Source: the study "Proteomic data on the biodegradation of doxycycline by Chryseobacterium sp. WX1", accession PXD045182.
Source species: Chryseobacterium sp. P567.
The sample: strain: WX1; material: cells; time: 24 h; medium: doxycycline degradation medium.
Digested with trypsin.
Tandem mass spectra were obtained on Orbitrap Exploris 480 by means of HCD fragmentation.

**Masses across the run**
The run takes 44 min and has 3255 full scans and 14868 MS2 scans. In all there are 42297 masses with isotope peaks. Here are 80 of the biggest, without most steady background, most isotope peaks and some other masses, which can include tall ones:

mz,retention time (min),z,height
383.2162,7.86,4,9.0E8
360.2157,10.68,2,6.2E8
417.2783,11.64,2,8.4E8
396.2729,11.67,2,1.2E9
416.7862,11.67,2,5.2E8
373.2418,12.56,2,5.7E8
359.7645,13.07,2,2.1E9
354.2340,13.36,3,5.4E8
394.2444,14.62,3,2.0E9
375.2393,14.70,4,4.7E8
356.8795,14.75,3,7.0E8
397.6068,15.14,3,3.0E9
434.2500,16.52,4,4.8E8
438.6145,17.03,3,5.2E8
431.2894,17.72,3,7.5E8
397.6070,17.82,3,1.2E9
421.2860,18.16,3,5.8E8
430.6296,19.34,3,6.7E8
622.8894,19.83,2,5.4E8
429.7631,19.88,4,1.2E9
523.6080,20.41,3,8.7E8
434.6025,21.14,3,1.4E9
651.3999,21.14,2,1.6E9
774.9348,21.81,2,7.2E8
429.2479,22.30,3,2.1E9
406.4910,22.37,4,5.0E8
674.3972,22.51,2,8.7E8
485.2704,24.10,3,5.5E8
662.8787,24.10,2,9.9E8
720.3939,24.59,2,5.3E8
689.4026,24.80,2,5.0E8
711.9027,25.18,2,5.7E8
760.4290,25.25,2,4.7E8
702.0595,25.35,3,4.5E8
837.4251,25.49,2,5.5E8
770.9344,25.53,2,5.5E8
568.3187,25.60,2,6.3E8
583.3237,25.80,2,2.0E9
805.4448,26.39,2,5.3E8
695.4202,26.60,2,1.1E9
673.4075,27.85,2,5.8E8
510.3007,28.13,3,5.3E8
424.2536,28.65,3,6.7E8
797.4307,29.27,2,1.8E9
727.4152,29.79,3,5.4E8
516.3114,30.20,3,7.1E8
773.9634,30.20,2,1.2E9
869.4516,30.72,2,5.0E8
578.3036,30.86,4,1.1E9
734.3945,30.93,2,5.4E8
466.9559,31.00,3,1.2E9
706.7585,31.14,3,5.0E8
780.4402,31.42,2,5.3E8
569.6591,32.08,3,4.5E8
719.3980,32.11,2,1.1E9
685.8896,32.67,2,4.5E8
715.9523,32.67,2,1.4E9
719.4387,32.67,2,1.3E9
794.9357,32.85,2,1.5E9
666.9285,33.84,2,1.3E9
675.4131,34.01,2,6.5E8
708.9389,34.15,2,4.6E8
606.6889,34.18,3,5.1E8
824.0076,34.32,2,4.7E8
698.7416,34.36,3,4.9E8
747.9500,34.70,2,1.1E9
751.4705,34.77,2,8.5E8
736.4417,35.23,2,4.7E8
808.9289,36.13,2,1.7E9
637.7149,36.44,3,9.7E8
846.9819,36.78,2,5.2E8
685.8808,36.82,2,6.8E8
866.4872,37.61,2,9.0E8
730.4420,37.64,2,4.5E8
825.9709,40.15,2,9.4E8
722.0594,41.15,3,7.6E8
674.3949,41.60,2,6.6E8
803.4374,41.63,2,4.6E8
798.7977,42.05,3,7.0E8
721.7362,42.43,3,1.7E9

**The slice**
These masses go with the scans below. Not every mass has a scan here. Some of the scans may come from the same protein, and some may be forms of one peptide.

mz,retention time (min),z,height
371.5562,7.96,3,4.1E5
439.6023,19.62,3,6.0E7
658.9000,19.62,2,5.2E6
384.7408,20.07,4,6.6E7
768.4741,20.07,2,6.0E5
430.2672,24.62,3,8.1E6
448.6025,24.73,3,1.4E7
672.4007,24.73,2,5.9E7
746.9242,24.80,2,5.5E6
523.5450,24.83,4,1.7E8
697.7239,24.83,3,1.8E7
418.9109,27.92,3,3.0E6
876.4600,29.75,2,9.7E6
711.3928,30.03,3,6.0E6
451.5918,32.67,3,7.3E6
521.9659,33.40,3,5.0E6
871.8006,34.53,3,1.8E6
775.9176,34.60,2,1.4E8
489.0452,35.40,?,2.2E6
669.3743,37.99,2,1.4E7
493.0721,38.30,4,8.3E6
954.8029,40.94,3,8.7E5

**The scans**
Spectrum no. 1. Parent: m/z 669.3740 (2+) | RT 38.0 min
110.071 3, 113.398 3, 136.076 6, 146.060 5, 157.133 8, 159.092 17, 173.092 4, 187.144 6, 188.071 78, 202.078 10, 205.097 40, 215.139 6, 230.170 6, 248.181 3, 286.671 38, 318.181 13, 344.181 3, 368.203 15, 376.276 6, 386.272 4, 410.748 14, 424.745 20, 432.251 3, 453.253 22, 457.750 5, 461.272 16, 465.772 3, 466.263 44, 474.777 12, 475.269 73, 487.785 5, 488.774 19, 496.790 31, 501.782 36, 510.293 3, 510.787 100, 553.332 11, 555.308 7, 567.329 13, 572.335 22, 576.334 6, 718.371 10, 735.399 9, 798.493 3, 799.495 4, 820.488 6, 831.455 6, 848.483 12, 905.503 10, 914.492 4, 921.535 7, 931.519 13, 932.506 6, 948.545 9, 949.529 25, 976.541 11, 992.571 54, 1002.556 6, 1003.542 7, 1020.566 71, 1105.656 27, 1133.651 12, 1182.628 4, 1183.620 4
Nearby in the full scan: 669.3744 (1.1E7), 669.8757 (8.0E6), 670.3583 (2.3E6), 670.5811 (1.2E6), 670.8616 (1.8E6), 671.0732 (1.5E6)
Marked peaks: b7++ (510.787) | b6++ (475.269) | b7 (1020.566) | a7 (992.571) | b6-H2O++ (466.263) | y1 (205.097) | b7-H2O++ (501.782) | a8 (1105.656) | b6 (949.529) | b3 (572.335) | b5++ (424.745) | imm W (159.092) | b4++ (368.203) | y2 (318.181) | b8++ (567.329) | b6-H2O (931.519) | b8 (1133.651) | b5 (848.483) | b4-NH3 (718.371) | b4 (735.399) | a6 (921.535) | b7-NH3 (1003.542) | b3-NH3 (555.308) | imm Y (136.076) | b5-NH3 (831.455) | b6-NH3 (932.506) | whole tag (230.170) | a5 (820.488) | b7-H2O (1002.556) | int(LT-CO) (187.144) | int(LT) (215.139) | int(TA) (173.092) | b1 (386.272)
Leading candidate: [+229.1629]-RADYLTAIW [very strong]
From: Superoxide dismutase (EU348_12600, A0A411DNS1, Chryseobacterium indologenes)

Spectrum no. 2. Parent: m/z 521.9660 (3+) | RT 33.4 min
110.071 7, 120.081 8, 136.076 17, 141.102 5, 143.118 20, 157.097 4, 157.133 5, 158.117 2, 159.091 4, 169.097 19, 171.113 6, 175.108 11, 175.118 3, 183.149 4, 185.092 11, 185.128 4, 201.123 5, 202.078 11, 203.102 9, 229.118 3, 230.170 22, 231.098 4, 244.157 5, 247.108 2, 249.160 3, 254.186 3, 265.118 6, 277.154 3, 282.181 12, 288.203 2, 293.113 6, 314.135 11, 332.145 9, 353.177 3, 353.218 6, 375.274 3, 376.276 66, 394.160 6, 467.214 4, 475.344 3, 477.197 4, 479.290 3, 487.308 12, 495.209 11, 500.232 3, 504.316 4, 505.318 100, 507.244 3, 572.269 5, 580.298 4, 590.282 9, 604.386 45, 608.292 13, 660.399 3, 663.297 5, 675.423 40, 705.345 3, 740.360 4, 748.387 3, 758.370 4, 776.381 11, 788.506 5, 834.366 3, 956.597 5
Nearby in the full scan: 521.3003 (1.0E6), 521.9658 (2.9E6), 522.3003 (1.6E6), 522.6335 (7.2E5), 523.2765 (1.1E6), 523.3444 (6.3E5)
Marked peaks: none made
Leading candidate: unassigned

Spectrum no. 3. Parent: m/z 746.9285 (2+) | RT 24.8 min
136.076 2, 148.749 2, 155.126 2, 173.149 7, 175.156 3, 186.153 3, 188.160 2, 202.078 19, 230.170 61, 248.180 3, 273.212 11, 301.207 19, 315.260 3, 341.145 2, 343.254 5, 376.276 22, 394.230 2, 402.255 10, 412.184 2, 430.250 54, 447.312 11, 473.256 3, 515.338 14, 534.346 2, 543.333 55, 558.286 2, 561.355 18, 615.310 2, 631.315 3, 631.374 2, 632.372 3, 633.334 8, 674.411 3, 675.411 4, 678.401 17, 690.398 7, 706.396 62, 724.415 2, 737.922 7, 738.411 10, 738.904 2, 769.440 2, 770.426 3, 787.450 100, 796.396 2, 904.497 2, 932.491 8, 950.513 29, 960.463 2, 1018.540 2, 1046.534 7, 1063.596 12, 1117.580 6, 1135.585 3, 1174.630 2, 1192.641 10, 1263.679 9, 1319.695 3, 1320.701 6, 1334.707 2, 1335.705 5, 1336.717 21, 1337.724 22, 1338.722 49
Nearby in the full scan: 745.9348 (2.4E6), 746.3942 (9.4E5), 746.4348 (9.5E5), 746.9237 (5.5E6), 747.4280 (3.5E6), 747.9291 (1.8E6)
Marked peaks: y5 (787.450) | b4 (706.396) | whole tag (230.170) | b3 (543.333) | b2 (430.250) | y6 (950.513) | y1 (376.276) | b1 (301.207) | y3 (561.355) | a4 (678.401) | a3 (515.338) | y7 (1063.596) | y2 (447.312) | a1 (273.212) | a2 (402.255) | precursor-NH3++ (738.411) | y8 (1192.641) | b6 (932.491) | b7 (1046.534) | precursor-H2O++ (737.922) | y4 (690.398) | b8 (1117.580) | y5-NH3 (770.426) | int(PENA) (412.184) | int(PEN) (341.145) | a6 (904.497) | y8-H2O (1174.630) | y5++ (394.230) | imm Y (136.076) | a7 (1018.540) | y5-H2O (769.440)
Leading candidate: [+229.1629]-AELYPENAK[+229.1629] [strong]
From: Histidine--tRNA ligase (EU348_15920, A0A411DQF3, Chryseobacterium indologenes)

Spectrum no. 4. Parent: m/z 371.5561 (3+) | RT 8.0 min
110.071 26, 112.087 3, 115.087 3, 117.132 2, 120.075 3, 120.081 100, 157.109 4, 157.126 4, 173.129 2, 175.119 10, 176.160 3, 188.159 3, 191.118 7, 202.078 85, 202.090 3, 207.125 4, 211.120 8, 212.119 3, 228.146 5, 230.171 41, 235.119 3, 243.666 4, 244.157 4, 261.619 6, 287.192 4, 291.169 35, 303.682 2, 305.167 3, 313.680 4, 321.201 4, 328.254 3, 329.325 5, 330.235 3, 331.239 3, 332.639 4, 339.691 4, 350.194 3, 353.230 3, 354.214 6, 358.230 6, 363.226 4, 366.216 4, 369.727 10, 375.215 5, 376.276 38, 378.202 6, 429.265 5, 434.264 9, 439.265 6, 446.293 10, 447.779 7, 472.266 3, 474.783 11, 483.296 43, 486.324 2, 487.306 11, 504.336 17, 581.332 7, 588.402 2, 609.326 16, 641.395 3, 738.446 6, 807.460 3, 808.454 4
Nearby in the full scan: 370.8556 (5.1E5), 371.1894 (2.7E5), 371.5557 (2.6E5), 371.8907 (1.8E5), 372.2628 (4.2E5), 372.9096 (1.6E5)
Marked peaks: imm F (120.081) | y6++ (483.296) | whole tag (230.171) | y1 (376.276) | imm H (110.071) | y2 (504.336) | b5 (609.326) | y6-NH3++ (474.783) | y2-NH3 (487.306) | y4++ (369.727) | a5 (581.332) | y5++ (447.779) | a2 (191.118) | y4 (738.446) | y5-NH3++ (439.265) | b3 (375.215) | int(AR) (228.146) | y2-NH3++ (244.157) | y3++ (321.201) | int(PH-CO) (207.125) | int(PH) (235.119) | b5++ (305.167) | b4 (472.266) | y3 (641.395) | imm R-NH3 (112.087) | y2-H2O (486.324)
Leading candidate: FARPHQK[+229.1629] [very strong]
From: ABC transporter ATP-binding protein (EU348_17660, A0A411DRF2, Chryseobacterium indologenes)

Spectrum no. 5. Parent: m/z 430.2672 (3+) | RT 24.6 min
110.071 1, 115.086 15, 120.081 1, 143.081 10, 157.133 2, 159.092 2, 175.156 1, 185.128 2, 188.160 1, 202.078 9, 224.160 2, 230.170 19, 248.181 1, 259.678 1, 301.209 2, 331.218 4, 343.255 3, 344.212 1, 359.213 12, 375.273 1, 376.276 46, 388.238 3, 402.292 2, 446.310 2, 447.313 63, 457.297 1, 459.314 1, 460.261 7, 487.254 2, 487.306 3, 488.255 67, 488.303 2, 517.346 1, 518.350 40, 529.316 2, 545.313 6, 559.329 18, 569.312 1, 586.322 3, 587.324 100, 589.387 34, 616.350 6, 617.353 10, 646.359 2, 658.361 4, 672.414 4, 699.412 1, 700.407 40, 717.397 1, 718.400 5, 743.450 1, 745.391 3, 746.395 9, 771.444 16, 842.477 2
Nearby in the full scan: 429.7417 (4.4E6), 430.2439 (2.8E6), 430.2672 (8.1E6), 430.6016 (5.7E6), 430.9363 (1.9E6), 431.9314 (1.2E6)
Marked peaks: b3 (587.324) | b2 (488.255) | y2 (447.313) | y1 (376.276) | y3 (518.350) | b4 (700.407) | y4 (589.387) | whole tag (230.170) | a3 (559.329) | b5 (771.444) | int(AA-CO) (115.086) | b1 (359.213) | int(AA) (143.081) | a2 (460.261) | a4 (672.414) | a1 (331.218) | y2++ (224.160) | b6 (842.477) | int(IA) (185.128) | int(IA-CO) (157.133) | a5 (743.450) | b3-H2O (569.312) | y3++ (259.678)
Leading candidate: [+229.1629]-EEVIAAAK[+229.1629] [very strong]
From: ABC transporter ATP-binding protein (EU348_17660, A0A411DRF2, Chryseobacterium indologenes)

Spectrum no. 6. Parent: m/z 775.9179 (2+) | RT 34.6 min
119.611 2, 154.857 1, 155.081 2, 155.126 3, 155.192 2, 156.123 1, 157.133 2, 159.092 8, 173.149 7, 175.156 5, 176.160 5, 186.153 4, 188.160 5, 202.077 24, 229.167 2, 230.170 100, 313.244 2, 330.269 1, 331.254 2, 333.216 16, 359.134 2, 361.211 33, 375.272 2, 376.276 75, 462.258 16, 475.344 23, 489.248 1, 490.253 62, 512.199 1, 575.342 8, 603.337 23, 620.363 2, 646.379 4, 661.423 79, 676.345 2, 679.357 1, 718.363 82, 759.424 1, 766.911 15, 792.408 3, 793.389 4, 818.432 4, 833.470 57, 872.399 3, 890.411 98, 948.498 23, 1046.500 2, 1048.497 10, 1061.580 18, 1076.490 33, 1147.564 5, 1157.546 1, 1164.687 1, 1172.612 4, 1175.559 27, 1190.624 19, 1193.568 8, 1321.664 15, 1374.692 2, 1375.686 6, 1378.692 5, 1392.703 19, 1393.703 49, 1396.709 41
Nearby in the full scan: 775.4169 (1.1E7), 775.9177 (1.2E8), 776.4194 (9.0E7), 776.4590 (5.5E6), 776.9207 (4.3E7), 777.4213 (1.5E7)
Marked peaks: whole tag (230.170) | b6 (890.411) | b4 (718.363) | y3 (661.423) | y1 (376.276) | b2 (490.253) | y5 (833.470) | b7 (1076.490) | b1 (361.211) | b8 (1175.559) | y2 (475.344) | y6 (948.498) | b3 (603.337) | y8 (1190.624) | y7 (1061.580) | a1 (333.216) | a2 (462.258) | precursor-H2O++ (766.911) | a7 (1048.497) | a3 (575.342) | imm W (159.092) | a8 (1147.564) | y8-H2O (1172.612) | b6-H2O (872.399) | int(GDW) (359.134) | y4-NH3 (759.424) | b8-H2O (1157.546)
Leading candidate: [+229.1629]-MEIDGDWVK[+229.1629] [very strong]
From: Cytosol non-specific dipeptidase (EU348_15410, A0A411DQ37, Chryseobacterium indologenes)

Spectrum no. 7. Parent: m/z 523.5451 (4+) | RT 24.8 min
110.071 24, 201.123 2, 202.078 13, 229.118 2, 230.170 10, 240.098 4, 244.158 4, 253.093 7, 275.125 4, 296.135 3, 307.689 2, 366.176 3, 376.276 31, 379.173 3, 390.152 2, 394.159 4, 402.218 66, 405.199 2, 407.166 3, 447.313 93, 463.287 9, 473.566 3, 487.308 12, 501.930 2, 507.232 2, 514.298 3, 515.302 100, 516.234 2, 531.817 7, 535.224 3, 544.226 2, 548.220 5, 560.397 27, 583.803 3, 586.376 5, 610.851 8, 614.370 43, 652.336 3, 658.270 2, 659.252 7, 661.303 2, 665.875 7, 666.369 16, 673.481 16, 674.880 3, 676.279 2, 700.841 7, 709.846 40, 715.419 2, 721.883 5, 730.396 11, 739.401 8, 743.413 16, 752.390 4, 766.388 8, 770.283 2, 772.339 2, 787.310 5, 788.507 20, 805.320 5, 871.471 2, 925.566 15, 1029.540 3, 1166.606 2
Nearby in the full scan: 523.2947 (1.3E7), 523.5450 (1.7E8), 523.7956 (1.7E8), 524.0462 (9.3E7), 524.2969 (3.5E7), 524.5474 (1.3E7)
Marked peaks: b3 (515.302) | y2 (447.313) | b2 (402.218) | b4 (614.370) | b11++ (709.846) | y1 (376.276) | y3 (560.397) | imm H (110.071) | y5 (788.507) | b5 (743.413) | y10-NH3++ (666.369) | y4 (673.481) | y6 (925.566) | a3 (487.308) | y11-H2O++ (730.396) | whole tag (230.170) | y6++ (463.287) | y9++ (610.851) | y11++ (739.401) | b12++ (766.388) | y10-H2O++ (665.875) | int(HD) (253.093) | y7++ (531.817) | b11-H2O++ (700.841) | a4 (586.376) | int(HH) (275.125) | b10++ (652.336) | b11+++ (473.566) | b8 (1029.540) | b9++ (583.803) | int(GTH) (296.135) | y10++ (674.880) | int(HDL) (366.176) | a5 (715.419) | int(HHD) (390.152) | int(DI) (229.118) | int(DI-CO) (201.123) | b6 (871.471) | b9 (1166.606)
Leading candidate: [+229.1629]-GDIVEQGTHHDLIAK[+229.1629] [very strong]
From: ABC transporter ATP-binding protein (EU348_17660, A0A411DRF2, Chryseobacterium indologenes)

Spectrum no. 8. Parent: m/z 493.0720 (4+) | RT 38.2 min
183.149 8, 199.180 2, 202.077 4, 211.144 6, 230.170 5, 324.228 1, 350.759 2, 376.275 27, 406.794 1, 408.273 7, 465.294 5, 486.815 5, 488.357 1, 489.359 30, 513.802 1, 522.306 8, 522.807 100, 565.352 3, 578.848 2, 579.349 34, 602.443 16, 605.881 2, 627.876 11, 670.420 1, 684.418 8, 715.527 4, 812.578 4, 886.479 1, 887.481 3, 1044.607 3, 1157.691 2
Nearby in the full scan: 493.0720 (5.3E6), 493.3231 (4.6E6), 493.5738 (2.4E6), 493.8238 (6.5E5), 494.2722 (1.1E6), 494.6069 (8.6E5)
Marked peaks: b5++ (522.807) | b6++ (579.349) | y2 (489.359) | y1 (376.275) | y3 (602.443) | b7++ (627.876) | b8++ (684.418) | int(IP-CO) (183.149) | b3++ (408.273) | int(IP) (211.144) | b4++ (465.294) | whole tag (230.170) | y4 (715.527) | y5 (812.578) | b5 (1044.607) | b6 (1157.691) | b2++ (350.759) | int(IPL) (324.228) | b5-H2O++ (513.802) | y5++ (406.794)
Leading candidate: [+229.1629]-K[+229.1629]IDNDIPLIIK[+229.1629] [very strong]
From: Peptidyl-prolyl cis-trans isomerase (EU348_21220, A0A411DTB1, Chryseobacterium indologenes)

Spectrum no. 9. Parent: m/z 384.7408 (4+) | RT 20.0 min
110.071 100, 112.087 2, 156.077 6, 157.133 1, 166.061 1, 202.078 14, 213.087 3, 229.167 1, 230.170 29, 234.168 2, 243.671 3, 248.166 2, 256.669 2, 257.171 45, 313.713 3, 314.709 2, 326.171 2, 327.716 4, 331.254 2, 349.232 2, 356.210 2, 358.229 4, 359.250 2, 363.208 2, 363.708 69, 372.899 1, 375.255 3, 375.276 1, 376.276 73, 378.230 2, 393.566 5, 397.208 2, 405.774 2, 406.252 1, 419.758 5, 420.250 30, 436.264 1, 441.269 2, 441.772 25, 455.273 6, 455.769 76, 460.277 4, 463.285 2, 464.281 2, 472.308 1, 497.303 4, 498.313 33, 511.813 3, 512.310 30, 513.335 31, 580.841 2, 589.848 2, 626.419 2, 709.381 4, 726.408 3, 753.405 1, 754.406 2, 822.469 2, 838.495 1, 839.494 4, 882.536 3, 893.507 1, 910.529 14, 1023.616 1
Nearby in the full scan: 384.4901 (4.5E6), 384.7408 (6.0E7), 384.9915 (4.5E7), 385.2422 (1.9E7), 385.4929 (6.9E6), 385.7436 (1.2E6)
Marked peaks: imm H (110.071) | b6++ (455.769) | y1 (376.276) | b4++ (363.708) | y2++ (257.171) | y2 (513.335) | b5++ (420.250) | b7++ (512.310) | whole tag (230.170) | b6 (910.529) | b2-NH3 (497.303) | b1 (358.229) | b5 (839.494) | b4-NH3 (709.381) | y3++ (313.713) | a6 (882.536) | y7++ (511.813) | int(PD) (213.087) | b4 (726.408) | y5++ (405.774) | y3 (626.419) | int(PDLA) (397.208) | y1-NH3 (359.250) | y6++ (463.285) | imm R-NH3 (112.087) | int(PDL) (326.171) | b5-NH3 (822.469) | y4++ (349.232) | b8++ (580.841) | b7 (1023.616) | b6-NH3 (893.507)
Leading candidate: [+229.1629]-QRPDLAIHK[+229.1629] [very strong]
From: NAD-dependent epimerase/dehydratase family protein (EU348_19700, A0A411DSD1, Chryseobacterium indologenes)

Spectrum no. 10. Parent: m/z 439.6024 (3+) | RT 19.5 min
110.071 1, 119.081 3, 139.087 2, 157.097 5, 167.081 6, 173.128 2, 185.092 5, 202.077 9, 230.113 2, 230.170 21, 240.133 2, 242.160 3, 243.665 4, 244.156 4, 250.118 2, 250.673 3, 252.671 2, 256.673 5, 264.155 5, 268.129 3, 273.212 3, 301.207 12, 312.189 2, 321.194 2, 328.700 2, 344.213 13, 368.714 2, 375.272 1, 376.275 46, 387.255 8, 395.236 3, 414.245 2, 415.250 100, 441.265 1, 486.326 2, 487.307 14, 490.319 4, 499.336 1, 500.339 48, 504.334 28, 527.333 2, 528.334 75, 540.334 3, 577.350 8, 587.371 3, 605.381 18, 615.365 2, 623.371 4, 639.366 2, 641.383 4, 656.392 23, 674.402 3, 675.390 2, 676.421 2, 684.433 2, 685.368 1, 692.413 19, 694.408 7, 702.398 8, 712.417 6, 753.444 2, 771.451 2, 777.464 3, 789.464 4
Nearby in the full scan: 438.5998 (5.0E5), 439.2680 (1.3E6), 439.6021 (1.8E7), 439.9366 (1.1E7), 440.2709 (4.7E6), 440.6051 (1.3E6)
Marked peaks: b2 (415.250) | b3 (528.334) | a3 (500.339) | y1 (376.275) | y2 (504.334) | whole tag (230.170) | y4 (692.413) | y3 (605.381) | y2-NH3 (487.307) | b1 (301.207) | a2 (387.255) | b5-H2O (694.408) | int(PS-H2O) (167.081) | b5 (712.417) | int(PS-CO) (157.097) | int(PS) (185.092) | y5 (789.464) | y2-NH3++ (244.156) | y5++ (395.236) | y3-H2O (587.371) | y4-H2O (674.402) | a1 (273.212) | y5-H2O (771.451) | y4-NH3 (675.390) | y2-H2O (486.326) | int(TQ) (230.113) | y2++ (252.671)
Leading candidate: [+229.1629]-ANIPSTQK[+229.1629] [very strong]
From: Cytosol non-specific dipeptidase (EU348_15410, A0A411DQ37, Chryseobacterium indologenes)

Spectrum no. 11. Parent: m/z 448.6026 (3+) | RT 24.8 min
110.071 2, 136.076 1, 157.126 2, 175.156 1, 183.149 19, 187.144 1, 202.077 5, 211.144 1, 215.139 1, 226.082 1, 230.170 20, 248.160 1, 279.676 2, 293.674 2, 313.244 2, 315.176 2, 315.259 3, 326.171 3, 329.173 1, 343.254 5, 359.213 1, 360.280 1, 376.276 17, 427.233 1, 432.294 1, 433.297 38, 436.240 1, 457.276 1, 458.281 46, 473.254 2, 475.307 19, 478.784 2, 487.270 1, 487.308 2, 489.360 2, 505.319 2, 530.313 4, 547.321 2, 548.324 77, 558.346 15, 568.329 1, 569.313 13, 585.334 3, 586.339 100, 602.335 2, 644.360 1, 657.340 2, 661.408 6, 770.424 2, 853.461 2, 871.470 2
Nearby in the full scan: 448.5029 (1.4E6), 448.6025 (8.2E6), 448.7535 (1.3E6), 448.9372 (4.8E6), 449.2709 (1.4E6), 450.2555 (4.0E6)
Marked peaks: b3 (586.339) | y3 (548.324) | b2 (458.281) | y2 (433.297) | whole tag (230.170) | int(PI-CO) (183.149) | y1 (376.276) | a3 (558.346) | b3-NH3 (569.313) | y4 (661.408) | b1 (343.254) | y3-H2O (530.313) | a1 (315.259) | int(PID) (326.171) | b3-H2O (568.329) | int(PI) (211.144)
Leading candidate: [+229.1629]-IDQPIDGK[+229.1629] [very strong]
From: Alkaline phosphatase family protein (EU348_02420, A0A411DI81, Chryseobacterium indologenes)

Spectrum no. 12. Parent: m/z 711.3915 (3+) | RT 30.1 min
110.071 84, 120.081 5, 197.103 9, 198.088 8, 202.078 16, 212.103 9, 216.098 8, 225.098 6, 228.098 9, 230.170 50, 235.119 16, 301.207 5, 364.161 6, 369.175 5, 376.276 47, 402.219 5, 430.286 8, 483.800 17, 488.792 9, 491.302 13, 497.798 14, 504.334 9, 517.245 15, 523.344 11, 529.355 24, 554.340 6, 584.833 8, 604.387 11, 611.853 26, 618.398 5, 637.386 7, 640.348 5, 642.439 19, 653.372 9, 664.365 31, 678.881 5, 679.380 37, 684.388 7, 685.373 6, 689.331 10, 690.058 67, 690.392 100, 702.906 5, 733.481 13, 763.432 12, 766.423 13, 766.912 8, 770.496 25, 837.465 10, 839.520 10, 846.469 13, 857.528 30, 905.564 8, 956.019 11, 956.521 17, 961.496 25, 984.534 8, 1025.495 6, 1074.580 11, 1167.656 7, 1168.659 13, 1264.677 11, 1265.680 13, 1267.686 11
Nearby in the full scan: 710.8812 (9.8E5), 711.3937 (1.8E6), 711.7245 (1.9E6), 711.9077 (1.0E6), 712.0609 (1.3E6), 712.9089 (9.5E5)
Marked peaks: precursor-CH4SO+++ M+1 (690.392) | imm H (110.071) | precursor-CH4SO+++ (690.058) | whole tag (230.170) | y1 (376.276) | y3 (664.365) | b6 (857.528) | b9++ (611.853) | y6-CH4SO (961.496) | b5 (770.496) | b3 (529.355) | b4 (642.439) | b7++ (497.798) | y5-CH4SO (846.469) | y4 (763.432) | y7-CH4SO (1074.580) | b6-H2O (839.520) | y2 (504.334) | b7-H2O++ (488.792) | b2 (430.286) | b10++ (685.373) | b8++ (554.340) | y6 (1025.495)
Leading candidate: [+229.1629]-SIVLQSHLDM[+15.9949]VC[+57.0215]QK[+229.1629] [very strong]
From: Cytosol non-specific dipeptidase (EU348_15410, A0A411DQ37, Chryseobacterium indologenes)

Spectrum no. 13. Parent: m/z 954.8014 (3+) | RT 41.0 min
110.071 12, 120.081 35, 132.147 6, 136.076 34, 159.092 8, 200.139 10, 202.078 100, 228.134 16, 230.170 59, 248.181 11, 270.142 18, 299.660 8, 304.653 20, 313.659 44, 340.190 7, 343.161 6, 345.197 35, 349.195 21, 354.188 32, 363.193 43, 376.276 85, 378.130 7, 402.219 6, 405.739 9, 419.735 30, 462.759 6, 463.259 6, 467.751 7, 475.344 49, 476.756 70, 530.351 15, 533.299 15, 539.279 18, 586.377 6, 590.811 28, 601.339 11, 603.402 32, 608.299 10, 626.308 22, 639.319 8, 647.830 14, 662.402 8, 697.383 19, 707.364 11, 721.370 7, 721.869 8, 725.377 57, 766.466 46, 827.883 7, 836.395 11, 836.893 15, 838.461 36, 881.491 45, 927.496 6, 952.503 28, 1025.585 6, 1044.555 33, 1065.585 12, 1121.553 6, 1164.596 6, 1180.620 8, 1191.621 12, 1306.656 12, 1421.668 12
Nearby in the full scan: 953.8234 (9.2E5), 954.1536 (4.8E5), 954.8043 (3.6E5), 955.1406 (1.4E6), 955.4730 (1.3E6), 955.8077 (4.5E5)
Marked peaks: y1 (376.276) | b7++ (476.756) | whole tag (230.170) | b5 (725.377) | y2 (475.344) | y4 (766.466) | y5 (881.491) | b4++ (313.659) | b5++ (363.193) | b6 (838.461) | b1 (345.197) | imm F (120.081) | imm Y (136.076) | y6 (1044.555) | b5-H2O++ (354.188) | y3 (603.402) | b6++ (419.735) | b7 (952.503) | b9++ (590.811) | b4 (626.308) | b4-H2O++ (304.653) | a5 (697.383) | b3 (539.279) | b3++ (270.142) | int(IN) (228.134) | b8++ (533.299) | b13++ M+1 (836.893) | b10++ (647.830) | y8 (1306.656) | y9 (1421.668) | y7 (1191.621) | b8 (1065.585) | imm H (110.071) | b5-H2O (707.364) | b13++ (836.395) | int(IN-CO) (200.139) | b4-H2O (608.299) | b9 (1180.620) | b10-NH3++ (639.319) | b11++ M+1 (721.869) | int(FDN[+0.9840]) (378.130) | b7-H2O++ (467.751) | b11++ (721.370) | b13-NH3++ (827.883) | b2 (402.219) | y3-NH3 (586.377) | int(NID) (343.161)
Leading candidate: [+229.1629]-N[+0.9840]GHSVINIDNFDN[+0.9840]FYDYQVK[+229.1629] [very strong]
From: NAD-dependent epimerase/dehydratase family protein (EU348_19700, A0A411DSD1, Chryseobacterium indologenes)

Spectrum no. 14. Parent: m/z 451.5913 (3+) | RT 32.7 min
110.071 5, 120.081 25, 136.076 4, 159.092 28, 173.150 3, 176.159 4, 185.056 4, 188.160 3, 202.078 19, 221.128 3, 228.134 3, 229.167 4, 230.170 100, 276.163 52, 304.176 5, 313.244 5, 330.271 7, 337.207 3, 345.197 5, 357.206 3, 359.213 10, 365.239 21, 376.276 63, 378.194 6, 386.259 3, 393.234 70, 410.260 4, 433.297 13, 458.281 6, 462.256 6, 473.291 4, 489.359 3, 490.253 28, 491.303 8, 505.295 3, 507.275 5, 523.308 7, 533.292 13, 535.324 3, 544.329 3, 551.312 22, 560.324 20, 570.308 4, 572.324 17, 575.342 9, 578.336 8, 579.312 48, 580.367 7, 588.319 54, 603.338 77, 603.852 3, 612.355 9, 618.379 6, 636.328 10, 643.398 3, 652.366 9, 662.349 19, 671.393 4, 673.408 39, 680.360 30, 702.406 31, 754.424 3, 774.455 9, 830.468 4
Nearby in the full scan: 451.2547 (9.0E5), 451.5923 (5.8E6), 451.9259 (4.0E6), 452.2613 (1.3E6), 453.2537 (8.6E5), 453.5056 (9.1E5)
Marked peaks: whole tag (230.170) | b1 (393.234) | y1 (376.276) | b2 (579.312) | y4 (673.408) | b3 (680.360) | imm W (159.092) | a2 (551.312) | a1 (365.239) | y3 (560.324) | b3-H2O (662.349) | y5 (774.455) | a3 (652.366) | y2 (491.303) | y2-H2O (473.291) | imm Y (136.076) | y4++ (337.207)
Leading candidate: [+229.1629]-YWTLS[-18.0106]DK[+229.1629] [moderate]
From: Porin family protein (EU348_02495, A0A411DI92, Chryseobacterium indologenes), if the peptide is right

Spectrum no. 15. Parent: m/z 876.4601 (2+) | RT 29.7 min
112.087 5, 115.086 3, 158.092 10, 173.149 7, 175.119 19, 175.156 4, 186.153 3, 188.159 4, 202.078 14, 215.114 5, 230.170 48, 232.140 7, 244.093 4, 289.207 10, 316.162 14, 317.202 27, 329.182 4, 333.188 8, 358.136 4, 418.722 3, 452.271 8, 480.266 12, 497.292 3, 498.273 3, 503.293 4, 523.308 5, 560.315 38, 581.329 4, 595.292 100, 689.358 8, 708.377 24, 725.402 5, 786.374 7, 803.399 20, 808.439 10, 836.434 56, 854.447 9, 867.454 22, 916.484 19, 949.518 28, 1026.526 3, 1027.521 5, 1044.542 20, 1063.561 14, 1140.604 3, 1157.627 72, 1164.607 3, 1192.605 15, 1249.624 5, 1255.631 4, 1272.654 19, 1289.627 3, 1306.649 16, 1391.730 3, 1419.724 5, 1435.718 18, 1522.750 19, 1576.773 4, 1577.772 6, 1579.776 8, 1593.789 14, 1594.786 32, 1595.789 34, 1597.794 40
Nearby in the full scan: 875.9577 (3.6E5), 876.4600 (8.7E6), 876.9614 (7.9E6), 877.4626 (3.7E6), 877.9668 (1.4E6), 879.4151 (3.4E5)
Marked peaks: b3 (595.292) | y11 (1157.627) | b5 (836.434) | whole tag (230.170) | y6 (560.315) | b6 (949.518) | b1 (317.202) | b4 (708.377) | precursor-H2O++ (867.454) | y10 (1044.542) | y8 (803.399) | y1 (175.119) | y9 (916.484) | y12 (1272.654) | y13 (1435.718) | b10 (1306.649) | b8 (1192.605) | y3-NH3 (316.162) | b7 (1063.561) | b2 (480.266) | a5 (808.439) | a1 (289.207) | y1-NH3 (158.092) | a2 (452.271) | y3 (333.188) | y7 (689.358) | y2 (232.140) | y8-NH3 (786.374) | b11 (1419.724) | y2-NH3 (215.114) | y10-NH3 (1027.521) | b9 (1249.624) | imm R-NH3 (112.087) | int(NE) (244.093) | int(NEGG) (358.136) | int(GGIT) (329.182) | y5 (503.293) | y12-NH3 (1255.631) | a11 (1391.730) | y11-NH3 (1140.604) | b10-NH3 (1289.627) | a8 (1164.607) | y10-H2O (1026.526)
Leading candidate: [+229.1629]-SYDLQINEGGITGR [very strong]
From: Uncharacterized protein (EU348_12525, A0A411DNL6, Chryseobacterium indologenes)

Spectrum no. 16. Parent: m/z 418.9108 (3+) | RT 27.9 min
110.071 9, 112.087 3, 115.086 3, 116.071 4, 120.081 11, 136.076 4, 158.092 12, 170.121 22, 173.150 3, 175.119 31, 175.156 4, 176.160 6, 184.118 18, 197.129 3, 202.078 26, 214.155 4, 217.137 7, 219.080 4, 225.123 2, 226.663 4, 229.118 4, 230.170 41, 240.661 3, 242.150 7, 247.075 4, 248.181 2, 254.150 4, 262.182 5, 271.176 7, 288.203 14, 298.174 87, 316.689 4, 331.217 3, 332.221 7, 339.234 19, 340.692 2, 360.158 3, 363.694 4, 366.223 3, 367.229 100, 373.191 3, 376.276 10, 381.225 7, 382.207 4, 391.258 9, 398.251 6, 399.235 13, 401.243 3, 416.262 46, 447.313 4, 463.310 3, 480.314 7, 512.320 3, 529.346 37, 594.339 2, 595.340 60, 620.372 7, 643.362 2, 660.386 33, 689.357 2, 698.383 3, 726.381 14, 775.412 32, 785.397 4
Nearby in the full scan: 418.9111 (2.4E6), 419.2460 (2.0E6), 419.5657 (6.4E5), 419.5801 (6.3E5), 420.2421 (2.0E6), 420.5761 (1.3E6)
Marked peaks: b1 (367.229) | b3++ (298.174) | b3 (595.340) | y3 (416.262) | whole tag (230.170) | y4 (529.346) | y5 (660.386) | y6 (775.412) | y1 (175.119) | a1 (339.234) | b1++ (184.118) | b4 (726.381) | y2 (288.203) | y3-NH3 (399.235) | y1-NH3 (158.092) | imm H (110.071) | b2 (480.314) | y2-NH3 (271.176) | int(IQ) (242.150) | y3-H2O (398.251) | int(ID) (229.118) | b4++ (363.694) | int(DM-CO) (219.080) | int(IQ-CO) (214.155) | int(DM) (247.075) | b2++ (240.661) | imm R-NH3 (112.087) | a4 (698.383) | int(MIQ) (373.191) | y4-NH3 (512.320) | int(IDM) (360.158) | y5-NH3 (643.362)
Leading candidate: [+229.1629]-HIDMIQLR [very strong]
From: NAD-dependent epimerase/dehydratase family protein (EU348_19700, A0A411DSD1, Chryseobacterium indologenes)

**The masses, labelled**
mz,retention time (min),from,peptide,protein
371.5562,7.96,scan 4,FARPHQK[+229.1629],ABC transporter ATP-binding protein (A0A411DRF2)
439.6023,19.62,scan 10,[+229.1629]-ANIPSTQK[+229.1629],Cytosol non-specific dipeptidase (A0A411DQ37)
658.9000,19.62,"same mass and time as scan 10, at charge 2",[+229.1629]-ANIPSTQK[+229.1629],Cytosol non-specific dipeptidase (A0A411DQ37)
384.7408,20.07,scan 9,[+229.1629]-QRPDLAIHK[+229.1629],NAD-dependent epimerase/dehydratase family protein (A0A411DSD1)
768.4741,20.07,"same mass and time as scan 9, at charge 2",[+229.1629]-QRPDLAIHK[+229.1629],NAD-dependent epimerase/dehydratase family protein (A0A411DSD1)
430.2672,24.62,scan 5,[+229.1629]-EEVIAAAK[+229.1629],ABC transporter ATP-binding protein (A0A411DRF2)
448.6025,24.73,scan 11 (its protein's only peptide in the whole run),[+229.1629]-IDQPIDGK[+229.1629],Alkaline phosphatase family protein (A0A411DI81) (rests on one peptide)
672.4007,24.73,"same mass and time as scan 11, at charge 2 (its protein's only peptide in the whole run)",[+229.1629]-IDQPIDGK[+229.1629],Alkaline phosphatase family protein (A0A411DI81) (rests on one peptide)
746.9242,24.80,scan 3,[+229.1629]-AELYPENAK[+229.1629],Histidine--tRNA ligase (A0A411DQF3)
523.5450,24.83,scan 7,[+229.1629]-GDIVEQGTHHDLIAK[+229.1629],ABC transporter ATP-binding protein (A0A411DRF2)
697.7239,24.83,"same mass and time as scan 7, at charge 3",[+229.1629]-GDIVEQGTHHDLIAK[+229.1629],ABC transporter ATP-binding protein (A0A411DRF2)
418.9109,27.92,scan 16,[+229.1629]-HIDMIQLR,NAD-dependent epimerase/dehydratase family protein (A0A411DSD1)
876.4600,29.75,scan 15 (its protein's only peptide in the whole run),[+229.1629]-SYDLQINEGGITGR,Uncharacterized protein (A0A411DNL6) (rests on one peptide)
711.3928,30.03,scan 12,[+229.1629]-SIVLQSHLDM[+15.9949]VC[+57.0215]QK[+229.1629],Cytosol non-specific dipeptidase (A0A411DQ37)
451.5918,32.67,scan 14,[+229.1629]-YWTLS[-18.0106]DK[+229.1629] (uncertain),"Porin family protein (A0A411DI92), if the peptide is right"
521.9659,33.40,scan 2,unknown,-
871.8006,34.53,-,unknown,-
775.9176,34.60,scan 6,[+229.1629]-MEIDGDWVK[+229.1629],Cytosol non-specific dipeptidase (A0A411DQ37)
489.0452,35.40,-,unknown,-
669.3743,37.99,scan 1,[+229.1629]-RADYLTAIW,Superoxide dismutase (A0A411DNS1)
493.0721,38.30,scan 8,[+229.1629]-K[+229.1629]IDNDIPLIIK[+229.1629],Peptidyl-prolyl cis-trans isomerase (A0A411DTB1)
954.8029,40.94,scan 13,[+229.1629]-N[+0.9840]GHSVINIDNFDN[+0.9840]FYDYQVK[+229.1629],NAD-dependent epimerase/dehydratase family protein (A0A411DSD1)

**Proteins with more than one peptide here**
- Scans 4, 5 and 7: 3 peptides of ABC transporter ATP-binding protein (EU348_17660, A0A411DRF2, Chryseobacterium indologenes). These scans cover residues 10-16, 478-485 and 584-598 of its 612 residues.
- Scans 6, 10 and 12: 3 peptides of Cytosol non-specific dipeptidase (EU348_15410, A0A411DQ37, Chryseobacterium indologenes). These scans cover residues 69-82, 97-105 and 458-465 of its 480 residues.
- Scans 9, 13 and 16: 3 peptides of NAD-dependent epimerase/dehydratase family protein (EU348_19700, A0A411DSD1, Chryseobacterium indologenes). These scans cover residues 23-42, 193-200 and 209-217 of its 342 residues.